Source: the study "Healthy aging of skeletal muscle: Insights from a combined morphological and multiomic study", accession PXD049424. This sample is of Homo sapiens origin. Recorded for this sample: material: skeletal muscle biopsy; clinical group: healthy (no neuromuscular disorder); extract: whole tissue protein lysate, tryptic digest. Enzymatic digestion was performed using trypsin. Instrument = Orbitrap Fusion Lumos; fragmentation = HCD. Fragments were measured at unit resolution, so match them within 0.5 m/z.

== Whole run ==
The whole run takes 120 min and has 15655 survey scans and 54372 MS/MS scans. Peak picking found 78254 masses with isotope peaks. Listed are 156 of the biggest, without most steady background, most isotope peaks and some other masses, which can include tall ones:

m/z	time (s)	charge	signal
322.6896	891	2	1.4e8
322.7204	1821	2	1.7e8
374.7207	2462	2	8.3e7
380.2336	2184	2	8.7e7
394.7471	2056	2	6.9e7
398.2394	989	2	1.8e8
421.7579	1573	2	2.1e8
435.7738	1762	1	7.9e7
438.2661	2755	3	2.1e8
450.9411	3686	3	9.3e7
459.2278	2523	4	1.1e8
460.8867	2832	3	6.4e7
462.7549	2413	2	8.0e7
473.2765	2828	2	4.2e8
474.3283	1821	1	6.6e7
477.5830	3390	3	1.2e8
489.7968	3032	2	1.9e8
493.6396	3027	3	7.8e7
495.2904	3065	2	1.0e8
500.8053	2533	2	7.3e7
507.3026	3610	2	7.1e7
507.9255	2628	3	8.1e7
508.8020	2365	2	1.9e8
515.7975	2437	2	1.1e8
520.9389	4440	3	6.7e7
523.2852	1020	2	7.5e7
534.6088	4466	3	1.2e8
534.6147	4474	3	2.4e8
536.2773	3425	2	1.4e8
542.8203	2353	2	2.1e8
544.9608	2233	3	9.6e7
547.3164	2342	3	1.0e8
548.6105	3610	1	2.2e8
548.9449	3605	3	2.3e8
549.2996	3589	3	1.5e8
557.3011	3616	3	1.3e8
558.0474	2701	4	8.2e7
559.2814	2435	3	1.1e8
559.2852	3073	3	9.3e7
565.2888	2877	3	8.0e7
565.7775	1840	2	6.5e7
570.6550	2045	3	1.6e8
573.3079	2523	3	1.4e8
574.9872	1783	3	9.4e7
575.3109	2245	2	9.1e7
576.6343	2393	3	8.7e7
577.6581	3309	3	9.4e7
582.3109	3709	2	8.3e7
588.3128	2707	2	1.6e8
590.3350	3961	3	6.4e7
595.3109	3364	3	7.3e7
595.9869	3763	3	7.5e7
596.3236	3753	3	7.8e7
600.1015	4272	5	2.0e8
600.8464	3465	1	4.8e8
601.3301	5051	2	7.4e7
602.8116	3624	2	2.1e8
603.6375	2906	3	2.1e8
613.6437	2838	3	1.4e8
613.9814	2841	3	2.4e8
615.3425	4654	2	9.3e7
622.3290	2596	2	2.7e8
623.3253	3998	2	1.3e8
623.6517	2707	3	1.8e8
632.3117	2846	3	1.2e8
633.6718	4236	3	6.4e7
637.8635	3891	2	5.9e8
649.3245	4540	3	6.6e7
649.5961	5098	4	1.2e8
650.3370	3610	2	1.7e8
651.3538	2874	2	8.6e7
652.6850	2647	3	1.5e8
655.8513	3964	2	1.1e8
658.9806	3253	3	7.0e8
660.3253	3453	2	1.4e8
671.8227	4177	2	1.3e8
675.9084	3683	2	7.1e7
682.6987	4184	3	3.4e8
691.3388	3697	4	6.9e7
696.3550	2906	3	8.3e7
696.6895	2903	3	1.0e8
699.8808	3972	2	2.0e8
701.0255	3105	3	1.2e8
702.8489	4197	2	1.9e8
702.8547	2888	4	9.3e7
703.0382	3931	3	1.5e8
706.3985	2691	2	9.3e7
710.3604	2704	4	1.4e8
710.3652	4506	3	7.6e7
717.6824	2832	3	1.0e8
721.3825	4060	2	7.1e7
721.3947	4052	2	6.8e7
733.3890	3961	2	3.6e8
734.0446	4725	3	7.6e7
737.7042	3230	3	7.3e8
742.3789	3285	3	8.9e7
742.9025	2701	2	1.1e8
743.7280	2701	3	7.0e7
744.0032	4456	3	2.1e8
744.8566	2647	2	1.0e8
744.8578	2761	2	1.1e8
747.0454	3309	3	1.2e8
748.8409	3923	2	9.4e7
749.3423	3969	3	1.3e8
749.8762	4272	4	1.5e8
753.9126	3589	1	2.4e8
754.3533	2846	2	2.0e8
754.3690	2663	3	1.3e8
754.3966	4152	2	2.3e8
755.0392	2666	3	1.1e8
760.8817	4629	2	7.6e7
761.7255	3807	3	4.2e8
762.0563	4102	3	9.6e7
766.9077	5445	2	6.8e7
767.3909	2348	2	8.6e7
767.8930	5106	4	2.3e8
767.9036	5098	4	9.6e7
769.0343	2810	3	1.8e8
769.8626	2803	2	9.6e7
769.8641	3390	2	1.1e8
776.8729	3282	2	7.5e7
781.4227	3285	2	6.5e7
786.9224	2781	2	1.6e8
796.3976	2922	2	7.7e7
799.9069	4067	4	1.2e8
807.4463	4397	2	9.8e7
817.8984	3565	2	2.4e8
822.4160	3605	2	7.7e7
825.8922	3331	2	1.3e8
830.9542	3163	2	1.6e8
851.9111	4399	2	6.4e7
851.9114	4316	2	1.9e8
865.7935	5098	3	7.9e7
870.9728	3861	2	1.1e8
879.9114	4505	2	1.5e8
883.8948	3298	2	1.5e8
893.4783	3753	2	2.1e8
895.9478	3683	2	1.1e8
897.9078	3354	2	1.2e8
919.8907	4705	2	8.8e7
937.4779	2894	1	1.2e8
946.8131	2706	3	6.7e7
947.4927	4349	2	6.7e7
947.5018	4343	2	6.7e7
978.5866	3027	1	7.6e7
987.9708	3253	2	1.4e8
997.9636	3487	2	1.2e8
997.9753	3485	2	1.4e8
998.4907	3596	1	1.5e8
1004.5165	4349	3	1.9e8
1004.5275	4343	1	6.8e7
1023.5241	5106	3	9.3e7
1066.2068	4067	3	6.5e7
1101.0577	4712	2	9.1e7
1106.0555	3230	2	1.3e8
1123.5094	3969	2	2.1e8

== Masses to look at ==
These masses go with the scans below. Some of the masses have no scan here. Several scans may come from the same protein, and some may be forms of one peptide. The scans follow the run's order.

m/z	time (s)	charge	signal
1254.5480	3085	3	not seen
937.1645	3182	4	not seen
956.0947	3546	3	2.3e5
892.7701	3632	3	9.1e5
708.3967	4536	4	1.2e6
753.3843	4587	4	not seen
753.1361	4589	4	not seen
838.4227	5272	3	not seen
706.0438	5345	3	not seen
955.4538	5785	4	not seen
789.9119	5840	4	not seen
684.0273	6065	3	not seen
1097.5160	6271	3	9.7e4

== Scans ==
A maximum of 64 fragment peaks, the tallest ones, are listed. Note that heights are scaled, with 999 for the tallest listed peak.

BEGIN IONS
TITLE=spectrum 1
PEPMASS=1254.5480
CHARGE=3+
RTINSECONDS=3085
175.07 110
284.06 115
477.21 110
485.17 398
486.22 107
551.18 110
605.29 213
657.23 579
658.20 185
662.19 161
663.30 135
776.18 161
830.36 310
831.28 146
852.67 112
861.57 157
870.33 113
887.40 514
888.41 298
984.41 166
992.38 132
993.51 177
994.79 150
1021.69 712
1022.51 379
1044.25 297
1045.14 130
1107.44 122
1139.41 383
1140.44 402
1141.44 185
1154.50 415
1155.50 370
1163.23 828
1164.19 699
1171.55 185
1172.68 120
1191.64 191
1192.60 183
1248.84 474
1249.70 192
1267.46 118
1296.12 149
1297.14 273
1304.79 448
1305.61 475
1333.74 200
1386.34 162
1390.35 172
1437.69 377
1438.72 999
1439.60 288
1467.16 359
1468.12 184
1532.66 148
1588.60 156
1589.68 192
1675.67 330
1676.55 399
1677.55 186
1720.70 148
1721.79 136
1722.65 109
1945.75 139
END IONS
Shortlist:
1. GPQGHQGPAGPP[Oxidation]GP[Oxidation]P[Oxidation]GP[Oxidation]P[Oxidation]GPP[Oxidation]GVSGGGYDFGYDGDFYR | 70%
Labelled peaks: 1163.23 is y22 2+; 1021.69 is y19 2+; 657.23 is y5; 887.40 is b10; 1248.84 is prec-H2O 3+; 1304.79 is y25 2+; 1154.50 is b13; 1676.55 is y15 isotope; 485.17 is y3; 1139.41 is y9; 1437.69 is b16; 1155.50 is b13 isotope; 1675.67 is y15; 830.36 is b9; 888.41 is b10 isotope; 1044.25 is b23 2+; 605.29 is b6; 1589.68 is y14 isotope; 1191.64 is y23 2+; 658.20 is y5 isotope; 984.41 is b11; 662.19 is b7; 1588.60 is y14; 994.79 is b22 2+; 1532.66 is b17-H2O; 1720.70 is b19; 831.28 is b9 isotope; 1721.79 is b19 isotope; 992.38 is y8; 1107.44 is b25-NH3 2+ or b25-H2O 2+; 1267.46 is b14; 870.33 is b10-NH3; 477.21 is b5; 175.07 is y1; 486.22 is y3 isotope

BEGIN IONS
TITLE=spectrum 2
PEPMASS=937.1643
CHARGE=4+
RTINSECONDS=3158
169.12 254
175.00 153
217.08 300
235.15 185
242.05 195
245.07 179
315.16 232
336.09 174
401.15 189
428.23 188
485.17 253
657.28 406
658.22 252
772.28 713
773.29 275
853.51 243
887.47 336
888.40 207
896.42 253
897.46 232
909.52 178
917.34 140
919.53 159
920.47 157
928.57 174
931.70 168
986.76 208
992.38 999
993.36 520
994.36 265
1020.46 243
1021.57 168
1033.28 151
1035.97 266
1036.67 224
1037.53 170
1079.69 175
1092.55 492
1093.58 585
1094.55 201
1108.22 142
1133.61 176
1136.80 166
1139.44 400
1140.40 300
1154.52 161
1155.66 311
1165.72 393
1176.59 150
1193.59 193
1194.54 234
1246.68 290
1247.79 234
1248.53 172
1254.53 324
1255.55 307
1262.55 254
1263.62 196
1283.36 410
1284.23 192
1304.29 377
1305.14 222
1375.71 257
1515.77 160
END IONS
Shortlist:
1. GPQGHQGPAGPP[Oxidation]GPP[Oxidation]GP[Oxidation]P[Oxidation]GP[Oxidation]PGVSGGGYDFGYDGDFYR | 25%
2. GPQGHQGPAGP[Oxidation]PGPP[Oxidation]GP[Oxidation]P[Oxidation]GPP[Oxidation]GVSGGGYDFGYDGDFYR | 20%
3. GPQGHQGPAGP[Oxidation]PGPP[Oxidation]GPP[Oxidation]GP[Oxidation]P[Oxidation]GVSGGGYDFGYDGDFYR | 10%
4. GPQGHQGPAGP[Oxidation]P[Oxidation]GPP[Oxidation]GPP[Oxidation]GP[Oxidation]PGVSGGGYDFGYDGDFYR | 5%
Too few site-determining ions to place the modification firmly.
Labelled peaks under the best match: 992.38 is y8; 772.28 is y6; 993.36 is y8 isotope; 657.28 is y5; 1139.44 is y9; 1304.29 is b29 2+; 887.47 is b10; 1254.53 is y10; 1255.55 is y10 isotope; 1140.40 is y9 isotope; 1246.68 is b28 2+; 773.29 is y6 isotope; 1035.97 is b23 2+; 485.17 is y3; 986.76 is b22 2+; 888.40 is b10 isotope; 909.52 is b20 2+; 1079.69 is b24 2+; 1154.52 is b13; 175.00 is y1; 1108.22 is b25 2+; 917.34 is y7-H2O

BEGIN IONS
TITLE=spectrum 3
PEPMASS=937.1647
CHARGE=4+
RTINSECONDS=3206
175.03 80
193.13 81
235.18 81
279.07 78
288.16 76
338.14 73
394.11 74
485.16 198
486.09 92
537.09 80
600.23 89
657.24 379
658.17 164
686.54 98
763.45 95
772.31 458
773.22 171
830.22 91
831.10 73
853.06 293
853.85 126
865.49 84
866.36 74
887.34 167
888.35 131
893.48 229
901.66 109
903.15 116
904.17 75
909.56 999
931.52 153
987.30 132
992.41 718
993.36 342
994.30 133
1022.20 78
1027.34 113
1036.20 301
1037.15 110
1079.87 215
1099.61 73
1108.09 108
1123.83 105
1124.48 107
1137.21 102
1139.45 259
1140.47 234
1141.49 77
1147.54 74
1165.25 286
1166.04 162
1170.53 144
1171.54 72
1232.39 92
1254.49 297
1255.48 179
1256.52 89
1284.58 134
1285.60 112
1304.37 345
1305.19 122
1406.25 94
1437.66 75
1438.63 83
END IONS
Shortlist:
1. GPQGHQGPAGP[Oxidation]P[Oxidation]GPP[Oxidation]GPP[Oxidation]GP[Oxidation]PGVSGGGYDFGYDGDFYR | 60%
2. GP[Oxidation]QGHQGPAGPP[Oxidation]GPP[Oxidation]GPP[Oxidation]GP[Oxidation]PGVSGGGYDFGYDGDFYR | 5%
3. GP[Oxidation]QGHQGPAGP[Oxidation]PGPP[Oxidation]GPP[Oxidation]GPP[Oxidation]GVSGGGYDFGYDGDFYR | 5%
Too few site-determining ions to place the modification firmly.
Labelled peaks under the best match: 909.56 is b20 2+; 992.41 is y8; 772.31 is y6; 657.24 is y5; 1304.37 is b29 2+; 993.36 is y8 isotope; 1036.20 is b23 2+; 1254.49 is y10; 853.06 is b19 2+; 1165.25 is b27 2+; 1139.45 is y9; 1140.47 is y9 isotope; 1079.87 is b24 2+; 485.16 is y3; 1255.48 is y10 isotope; 773.22 is y6 isotope; 887.34 is b10; 658.17 is y5 isotope; 1170.53 is b13; 1108.09 is b25 2+; 1406.25 is b31 2+; 830.22 is b9; 600.23 is y4; 1438.63 is b16 isotope; 175.03 is y1; 1437.66 is b16; 338.14 is y2; 1171.54 is b13 isotope

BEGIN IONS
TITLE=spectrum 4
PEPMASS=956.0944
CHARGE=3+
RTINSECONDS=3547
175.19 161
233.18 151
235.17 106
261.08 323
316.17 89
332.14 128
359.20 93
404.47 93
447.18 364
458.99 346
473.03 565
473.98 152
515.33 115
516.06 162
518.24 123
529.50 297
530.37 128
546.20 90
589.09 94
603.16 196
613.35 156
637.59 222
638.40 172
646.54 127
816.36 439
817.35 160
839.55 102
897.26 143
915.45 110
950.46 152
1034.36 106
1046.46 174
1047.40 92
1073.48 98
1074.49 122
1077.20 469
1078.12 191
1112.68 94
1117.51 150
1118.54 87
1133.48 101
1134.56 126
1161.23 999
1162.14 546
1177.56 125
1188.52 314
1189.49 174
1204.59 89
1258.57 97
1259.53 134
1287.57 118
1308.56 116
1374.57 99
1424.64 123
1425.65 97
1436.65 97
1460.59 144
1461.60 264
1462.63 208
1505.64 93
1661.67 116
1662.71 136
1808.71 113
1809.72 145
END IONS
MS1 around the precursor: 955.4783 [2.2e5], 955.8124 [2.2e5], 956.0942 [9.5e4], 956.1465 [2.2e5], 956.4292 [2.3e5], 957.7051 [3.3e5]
Shortlist:
1. MEADVPAPAC[Carbamidomethyl]AAEEHVAAMVPAC[Carbamidomethyl]EPSR | 99%
Labelled peaks: 1161.23 is y22 2+; 1077.20 is y20 2+; 816.36 is y7; 447.18 is b4; 261.08 is b2; 1188.52 is y11; 1189.49 is y11 isotope; 1046.46 is y9; 175.19 is y1; 817.35 is y7 isotope; 950.46 is prec-H2O 3+; 233.18 is a2; 1117.51 is y10; 332.14 is b3; 1424.64 is y13; 518.24 is a5; 1074.49 is b21 2+; 1287.57 is y12; 915.45 is y8; 1425.65 is y13 isotope; 1112.68 is y21 2+; 359.20 is y3; 1047.40 is y9 isotope; 546.20 is b5; 1118.54 is y10 isotope

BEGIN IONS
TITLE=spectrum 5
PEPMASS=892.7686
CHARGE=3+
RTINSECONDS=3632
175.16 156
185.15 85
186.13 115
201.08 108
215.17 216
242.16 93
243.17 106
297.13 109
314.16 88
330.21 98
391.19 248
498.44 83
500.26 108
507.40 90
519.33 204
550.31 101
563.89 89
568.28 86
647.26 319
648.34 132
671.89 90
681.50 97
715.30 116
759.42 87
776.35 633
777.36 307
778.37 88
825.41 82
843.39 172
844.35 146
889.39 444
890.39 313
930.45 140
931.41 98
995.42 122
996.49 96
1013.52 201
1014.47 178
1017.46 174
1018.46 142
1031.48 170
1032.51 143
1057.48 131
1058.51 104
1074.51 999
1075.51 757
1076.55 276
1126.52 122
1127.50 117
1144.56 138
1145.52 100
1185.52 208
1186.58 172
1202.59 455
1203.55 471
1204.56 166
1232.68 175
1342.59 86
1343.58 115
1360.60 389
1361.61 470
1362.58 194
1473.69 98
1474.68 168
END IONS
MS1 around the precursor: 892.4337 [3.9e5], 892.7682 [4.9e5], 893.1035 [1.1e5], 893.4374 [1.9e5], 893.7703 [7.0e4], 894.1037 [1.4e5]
Shortlist:
1. EITSHFQSTLTDIQGQIEQQSER as its M+1 isotope | 85%
Labelled peaks: 1074.51 is y9; 1075.51 is y9 isotope; 776.35 is y6; 1202.59 is y10; 889.39 is y7; 1360.60 is b12; 647.26 is y5; 890.39 is y7 isotope; 777.36 is y6 isotope; 391.19 is y3; 215.17 is a2; 1185.52 is y10-NH3; 519.33 is y4; 1013.52 is b9-H2O; 1017.46 is y8; 843.39 is b7; 1031.48 is b9; 175.16 is y1; 1018.46 is y8 isotope; 930.45 is b8; 1144.56 is b10; 648.34 is y5 isotope; 1057.48 is y9-NH3; 1126.52 is b10-H2O; 715.30 is b6; 1343.58 is b12-NH3; 243.17 is b2; 1058.51 is y9-NH3 isotope; 550.31 is b5-H2O; 1145.52 is b10 isotope; 1473.69 is b13; 931.41 is b8 isotope; 671.89 is b12-H2O 2+; 568.28 is b5; 1342.59 is b12-H2O; 825.41 is b7-H2O

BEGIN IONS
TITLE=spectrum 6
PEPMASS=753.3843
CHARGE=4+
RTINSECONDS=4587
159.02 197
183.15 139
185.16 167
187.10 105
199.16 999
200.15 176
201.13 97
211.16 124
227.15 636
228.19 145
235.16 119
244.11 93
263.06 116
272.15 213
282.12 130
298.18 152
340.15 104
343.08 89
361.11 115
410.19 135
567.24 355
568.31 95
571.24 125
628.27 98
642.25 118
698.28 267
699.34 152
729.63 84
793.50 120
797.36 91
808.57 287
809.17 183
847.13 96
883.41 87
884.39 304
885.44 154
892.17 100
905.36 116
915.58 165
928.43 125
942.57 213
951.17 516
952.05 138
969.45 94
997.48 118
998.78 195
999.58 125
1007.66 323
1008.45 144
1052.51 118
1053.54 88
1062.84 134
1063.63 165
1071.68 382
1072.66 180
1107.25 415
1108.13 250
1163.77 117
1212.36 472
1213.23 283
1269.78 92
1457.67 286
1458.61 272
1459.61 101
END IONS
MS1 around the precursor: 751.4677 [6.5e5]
Shortlist:
1. LLASSDPLAQIAEDKPYAELWMGTHPR as its M+1 isotope | 90%
Labelled peaks: 199.16 is a2; 227.15 is b2; 951.17 is y16 2+; 1212.36 is y21 2+; 1107.25 is y19 2+; 1071.68 is y18 2+; 567.24 is y5; 1007.66 is y17 2+; 884.39 is y7; 808.57 is y21 3+; 1457.67 is y12; 1458.61 is y12 isotope; 698.28 is y6; 942.57 is b18 2+; 272.15 is y2; 159.02 is imm. W; 915.58 is y15 2+; 1063.63 is b20 2+; 885.44 is y7 isotope; 298.18 is b3; 699.34 is y6 isotope; 793.50 is y13 2+; 997.48 is y8; 1163.77 is y20 2+; 568.31 is y5 isotope; 1269.78 is y22 2+; 797.36 is b8; 729.63 is y12 2+

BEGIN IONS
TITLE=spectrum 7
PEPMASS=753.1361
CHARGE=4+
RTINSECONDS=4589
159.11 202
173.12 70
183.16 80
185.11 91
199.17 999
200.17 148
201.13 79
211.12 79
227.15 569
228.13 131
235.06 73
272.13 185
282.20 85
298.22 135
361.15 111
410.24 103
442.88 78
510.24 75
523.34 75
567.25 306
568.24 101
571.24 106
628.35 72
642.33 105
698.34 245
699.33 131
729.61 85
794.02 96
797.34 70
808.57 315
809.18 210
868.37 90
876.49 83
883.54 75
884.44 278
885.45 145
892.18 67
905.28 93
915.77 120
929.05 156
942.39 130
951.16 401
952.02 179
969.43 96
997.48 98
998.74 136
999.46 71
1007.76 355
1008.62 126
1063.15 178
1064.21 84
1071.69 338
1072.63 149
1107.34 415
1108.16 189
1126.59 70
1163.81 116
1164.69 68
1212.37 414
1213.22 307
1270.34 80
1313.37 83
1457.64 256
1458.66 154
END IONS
Shortlist:
1. LLASSDPLAQIAEDKPYAELWMGTHPR | 99%
Labelled peaks: 199.17 is a2; 227.15 is b2; 1107.34 is y19 2+; 1212.37 is y21 2+; 951.16 is y16 2+; 1007.76 is y17 2+; 1071.69 is y18 2+; 808.57 is y21 3+; 567.25 is y5; 884.44 is y7; 1457.64 is y12; 698.34 is y6; 159.11 is imm. W; 272.13 is y2; 1458.66 is y12 isotope; 885.45 is y7 isotope; 298.22 is b3; 699.33 is y6 isotope; 915.77 is y15 2+; 1163.81 is y20 2+; 568.24 is y5 isotope; 997.48 is y8; 868.37 is b9; 729.61 is y12 2+; 1313.37 is y23 2+; 442.88 is y7 2+; 510.24 is y4; 797.34 is b8; 1126.59 is y9

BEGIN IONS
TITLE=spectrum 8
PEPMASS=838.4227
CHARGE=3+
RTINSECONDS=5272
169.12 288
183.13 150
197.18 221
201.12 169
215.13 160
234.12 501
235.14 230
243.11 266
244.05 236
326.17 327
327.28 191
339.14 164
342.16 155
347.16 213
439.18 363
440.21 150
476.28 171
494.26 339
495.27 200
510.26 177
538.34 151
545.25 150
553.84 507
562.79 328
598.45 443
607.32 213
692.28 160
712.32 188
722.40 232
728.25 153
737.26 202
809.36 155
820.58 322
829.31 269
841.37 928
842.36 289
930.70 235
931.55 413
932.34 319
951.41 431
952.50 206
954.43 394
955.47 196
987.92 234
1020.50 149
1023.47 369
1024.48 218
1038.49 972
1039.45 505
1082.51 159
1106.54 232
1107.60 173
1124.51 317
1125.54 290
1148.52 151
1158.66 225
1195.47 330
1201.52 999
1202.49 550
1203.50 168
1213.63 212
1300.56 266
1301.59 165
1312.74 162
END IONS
Shortlist:
1. IPLQMEELSTAVYSNDDLFISK | 99%
Labelled peaks: 1201.52 is y10; 1038.49 is y9; 841.37 is b7; 1202.49 is y10 isotope; 1039.45 is y9 isotope; 234.12 is y2; 598.45 is b11-H2O 2+; 951.41 is y8; 954.43 is b8; 1023.47 is b9-H2O; 494.26 is y4; 1124.51 is b10-H2O; 842.36 is b7 isotope; 1300.56 is y11; 722.40 is y6; 607.32 is y5; 347.16 is y3; 1213.63 is b11; 952.50 is y8 isotope; 737.26 is y13 2+; 955.47 is b8 isotope; 712.32 is b6; 476.28 is y4-H2O or y8 2+; 1301.59 is y11 isotope; 1312.74 is b12; 183.13 is a2; 1020.50 is y9-H2O

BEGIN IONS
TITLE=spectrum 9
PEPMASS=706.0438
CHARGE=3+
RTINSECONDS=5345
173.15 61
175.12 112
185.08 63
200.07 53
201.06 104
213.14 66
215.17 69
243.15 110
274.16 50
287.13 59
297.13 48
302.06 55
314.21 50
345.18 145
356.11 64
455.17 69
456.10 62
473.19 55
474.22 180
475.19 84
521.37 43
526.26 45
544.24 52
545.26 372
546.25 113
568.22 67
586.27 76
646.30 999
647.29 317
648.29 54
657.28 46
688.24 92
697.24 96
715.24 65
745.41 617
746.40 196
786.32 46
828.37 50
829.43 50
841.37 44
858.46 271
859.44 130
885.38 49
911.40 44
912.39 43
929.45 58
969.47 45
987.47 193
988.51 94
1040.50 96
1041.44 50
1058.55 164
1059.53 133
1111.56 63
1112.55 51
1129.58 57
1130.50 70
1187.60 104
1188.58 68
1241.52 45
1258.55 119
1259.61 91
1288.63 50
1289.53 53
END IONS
Shortlist:
1. GAASSVLELTEAELVTAEAVR | 99%
Labelled peaks: 646.30 is y6; 745.41 is y7; 545.26 is y5; 647.29 is y6 isotope; 858.46 is y8; 746.40 is y7 isotope; 987.47 is y9; 474.22 is y4; 1058.55 is y10 or b11; 345.18 is y3; 859.44 is y8 isotope; 1258.55 is b13; 546.25 is y5 isotope; 175.12 is y1; 1187.60 is y11; 697.24 is b8-H2O; 1040.50 is b11-H2O or y10-H2O; 988.51 is y9 isotope; 1259.61 is b13 isotope; 586.27 is b7; 455.17 is b6-H2O; 1188.58 is y11 isotope; 568.22 is b7-H2O; 715.24 is b8; 356.11 is b5-H2O; 1111.56 is b12-H2O; 173.15 is y3 2+; 287.13 is b4; 929.45 is b10; 1129.58 is b12; 473.19 is b6; 200.07 is b3; 1112.55 is b12-H2O isotope; 1288.63 is y12; 828.37 is b9; 274.16 is y2; 786.32 is b16 2+; 969.47 is y9-H2O; 911.40 is b10-H2O

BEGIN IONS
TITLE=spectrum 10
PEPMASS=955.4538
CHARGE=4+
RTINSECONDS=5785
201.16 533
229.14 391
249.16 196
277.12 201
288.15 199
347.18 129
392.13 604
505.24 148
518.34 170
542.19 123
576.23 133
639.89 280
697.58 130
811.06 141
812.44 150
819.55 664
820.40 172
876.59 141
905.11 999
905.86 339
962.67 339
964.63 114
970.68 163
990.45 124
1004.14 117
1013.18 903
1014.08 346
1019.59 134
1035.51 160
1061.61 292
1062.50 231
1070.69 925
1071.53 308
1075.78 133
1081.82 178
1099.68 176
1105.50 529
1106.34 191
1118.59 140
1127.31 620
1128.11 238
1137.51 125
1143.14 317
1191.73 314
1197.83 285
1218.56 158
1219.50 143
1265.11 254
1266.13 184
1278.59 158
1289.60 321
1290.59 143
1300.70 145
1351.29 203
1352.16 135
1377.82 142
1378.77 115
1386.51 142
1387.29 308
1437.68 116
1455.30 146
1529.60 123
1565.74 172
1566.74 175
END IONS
Shortlist:
1. DLYLASVFHATAFELDTDGNPFDQDIYGREELR as its M+1 isotope | 55%
Labelled peaks: 905.11 is y15 2+; 1070.69 is y18 2+; 1013.18 is y17 2+; 819.55 is y13 2+; 1127.31 is y19 2+; 392.13 is b3; 201.16 is a2; 1105.50 is y29 3+; 229.14 is b2; 962.67 is y16 2+; 1289.60 is b12; 1143.14 is y30 3+; 1191.73 is y20 2+; 1061.61 is y18-H2O 2+; 639.89 is y10 2+; 1265.11 is y21 2+; 1351.29 is y23 2+; 288.15 is y2; 1081.82 is y28 3+ or b20-H2O 2+; 1566.74 is b14 isotope; 1565.74 is b14; 518.34 is y8 2+; 970.68 is y25 3+; 1035.51 is y8; 1218.56 is b11; 1278.59 is y10; 505.24 is b4; 1455.30 is y25 2+; 1300.70 is y22 2+; 1219.50 is b11 isotope; 1290.59 is b12 isotope; 1377.82 is y24-H2O 2+; 1386.51 is y24 2+; 876.59 is y14 2+; 1019.59 is y26 3+; 576.23 is b5; 697.58 is y11 2+; 1004.14 is y17-H2O 2+

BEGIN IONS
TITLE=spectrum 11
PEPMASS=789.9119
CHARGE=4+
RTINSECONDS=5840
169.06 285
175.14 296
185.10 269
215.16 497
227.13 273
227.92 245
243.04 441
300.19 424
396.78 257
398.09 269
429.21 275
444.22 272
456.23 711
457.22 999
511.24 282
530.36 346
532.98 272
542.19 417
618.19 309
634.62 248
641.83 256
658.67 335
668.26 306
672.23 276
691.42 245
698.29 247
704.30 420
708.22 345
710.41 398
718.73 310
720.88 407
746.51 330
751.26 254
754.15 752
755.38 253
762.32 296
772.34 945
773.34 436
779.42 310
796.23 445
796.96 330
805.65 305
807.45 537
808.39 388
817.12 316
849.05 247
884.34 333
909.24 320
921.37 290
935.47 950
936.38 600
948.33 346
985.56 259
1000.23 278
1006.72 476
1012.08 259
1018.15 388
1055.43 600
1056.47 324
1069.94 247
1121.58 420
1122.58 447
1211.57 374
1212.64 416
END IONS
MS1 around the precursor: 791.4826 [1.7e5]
Shortlist:
1. LADLMEQHQEELATIEALDAGAVYTLALK | 90%
Labelled peaks: 935.47 is y9; 936.38 is y9 isotope; 807.45 is y7; 1006.72 is y10; 300.19 is b3; 1121.58 is y11; 805.65 is b14 2+; 921.37 is b8-NH3; 444.22 is y4; 185.10 is b2; 691.42 is y6-NH3

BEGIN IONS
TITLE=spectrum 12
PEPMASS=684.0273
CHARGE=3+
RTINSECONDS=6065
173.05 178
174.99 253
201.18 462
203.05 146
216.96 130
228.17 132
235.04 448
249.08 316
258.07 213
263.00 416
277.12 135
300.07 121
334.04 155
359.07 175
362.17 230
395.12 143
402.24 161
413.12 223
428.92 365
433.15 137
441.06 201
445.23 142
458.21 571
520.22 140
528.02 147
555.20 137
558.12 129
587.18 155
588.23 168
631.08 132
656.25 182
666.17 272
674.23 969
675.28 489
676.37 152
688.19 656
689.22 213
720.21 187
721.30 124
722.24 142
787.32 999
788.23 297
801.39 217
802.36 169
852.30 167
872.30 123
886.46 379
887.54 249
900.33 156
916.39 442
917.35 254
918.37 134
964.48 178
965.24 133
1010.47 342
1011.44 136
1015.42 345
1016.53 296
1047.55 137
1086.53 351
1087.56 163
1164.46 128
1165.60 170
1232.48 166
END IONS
Shortlist:
1. YLGVSSPFLAEVLSEPWR | 99%
Labelled peaks: 787.32 is y6; 674.23 is y5; 458.21 is y3; 675.28 is y5 isotope; 886.46 is y7; 1086.53 is y9; 1015.42 is y8; 249.08 is a2; 788.23 is y6 isotope; 174.99 is y1; 656.25 is y5-H2O; 964.48 is b9; 1087.56 is y9 isotope; 587.18 is y4; 334.04 is b3; 722.24 is y12 2+; 520.22 is b5; 433.15 is b4; 277.12 is b2; 1164.46 is b11

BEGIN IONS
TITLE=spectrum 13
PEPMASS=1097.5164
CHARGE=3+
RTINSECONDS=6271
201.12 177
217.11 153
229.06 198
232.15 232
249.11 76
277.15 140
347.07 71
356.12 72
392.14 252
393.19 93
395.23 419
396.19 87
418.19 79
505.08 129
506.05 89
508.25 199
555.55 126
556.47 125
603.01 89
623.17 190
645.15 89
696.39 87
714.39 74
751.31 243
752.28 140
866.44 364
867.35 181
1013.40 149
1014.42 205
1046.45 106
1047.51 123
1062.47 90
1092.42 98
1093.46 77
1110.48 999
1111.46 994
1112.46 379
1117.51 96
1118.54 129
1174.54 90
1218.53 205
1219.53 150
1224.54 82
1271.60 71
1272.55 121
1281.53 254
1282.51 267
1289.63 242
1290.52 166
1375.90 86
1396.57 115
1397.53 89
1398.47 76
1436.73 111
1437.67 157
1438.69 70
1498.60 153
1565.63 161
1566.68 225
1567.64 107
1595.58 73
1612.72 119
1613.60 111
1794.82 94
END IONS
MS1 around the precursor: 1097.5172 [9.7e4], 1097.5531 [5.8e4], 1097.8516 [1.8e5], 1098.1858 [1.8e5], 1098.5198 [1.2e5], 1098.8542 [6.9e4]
Shortlist:
1. DLYLASVFHATAFELDTDGNPFDQDIYGR | 99%
Labelled peaks: 1110.48 is y9; 395.23 is y3; 866.44 is y7; 1281.53 is y11; 392.14 is b3; 751.31 is y6; 1289.63 is b12; 232.15 is y2; 1218.53 is b11; 508.25 is y4; 229.06 is b2; 623.17 is y5; 867.35 is y7 isotope; 201.12 is a2; 1290.52 is b12 isotope; 1565.63 is b14; 1219.53 is b11 isotope; 1013.40 is y8; 752.28 is y6 isotope; 1612.72 is y14; 1396.57 is y12; 1436.73 is b13; 1613.60 is y14 isotope; 1046.45 is b9; 1092.42 is y9-H2O; 1117.51 is b10; 393.19 is b3 isotope; 1397.53 is y12 isotope; 396.19 is y3 isotope; 1224.54 is y10; 1595.58 is y14-NH3; 1271.60 is b12-H2O

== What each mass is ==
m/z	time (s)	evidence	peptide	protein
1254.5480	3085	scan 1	GPQGHQGPAGPP[Oxidation]GP[Oxidation]P[Oxidation]GP[Oxidation]P[Oxidation]GPP[Oxidation]GVSGGGYDFGYDGDFYR (uncertain)	COL1A2, if the peptide is right
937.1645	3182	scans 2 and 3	GPQGHQGPAGP[Oxidation]P[Oxidation]GPP[Oxidation]GPP[Oxidation]GP[Oxidation]PGVSGGGYDFGYDGDFYR (uncertain)	COL1A2, if the peptide is right
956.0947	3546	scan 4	MEADVPAPAC[Carbamidomethyl]AAEEHVAAMVPAC[Carbamidomethyl]EPSR	TXLNB
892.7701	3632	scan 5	EITSHFQSTLTDIQGQIEQQSER as its M+1 isotope	TXLNB
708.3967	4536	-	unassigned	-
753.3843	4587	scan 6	LLASSDPLAQIAEDKPYAELWMGTHPR as its M+1 isotope	MPI
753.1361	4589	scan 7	LLASSDPLAQIAEDKPYAELWMGTHPR	MPI
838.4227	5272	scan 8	IPLQMEELSTAVYSNDDLFISK	RTN4
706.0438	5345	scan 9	GAASSVLELTEAELVTAEAVR	ALDH1L1
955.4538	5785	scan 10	DLYLASVFHATAFELDTDGNPFDQDIYGREELR as its M+1 isotope (uncertain)	SERPINH1, if the peptide is right
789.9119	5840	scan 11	LADLMEQHQEELATIEALDAGAVYTLALK	ALDH1L1
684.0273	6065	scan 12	YLGVSSPFLAEVLSEPWR	CPT1B
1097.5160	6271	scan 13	DLYLASVFHATAFELDTDGNPFDQDIYGR	SERPINH1

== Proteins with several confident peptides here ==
- Scans 4 and 5: 2 peptides of Beta-taxilin (TXLNB, Q8N3L3). These scans cover residues 245-267 and 626-652 of its 684 residues.
- Scans 9 and 11: 2 peptides of Cytosolic 10-formyltetrahydrofolate dehydrogenase (ALDH1L1, O75891). These scans cover residues 308-328 and 492-520 of its 902 residues.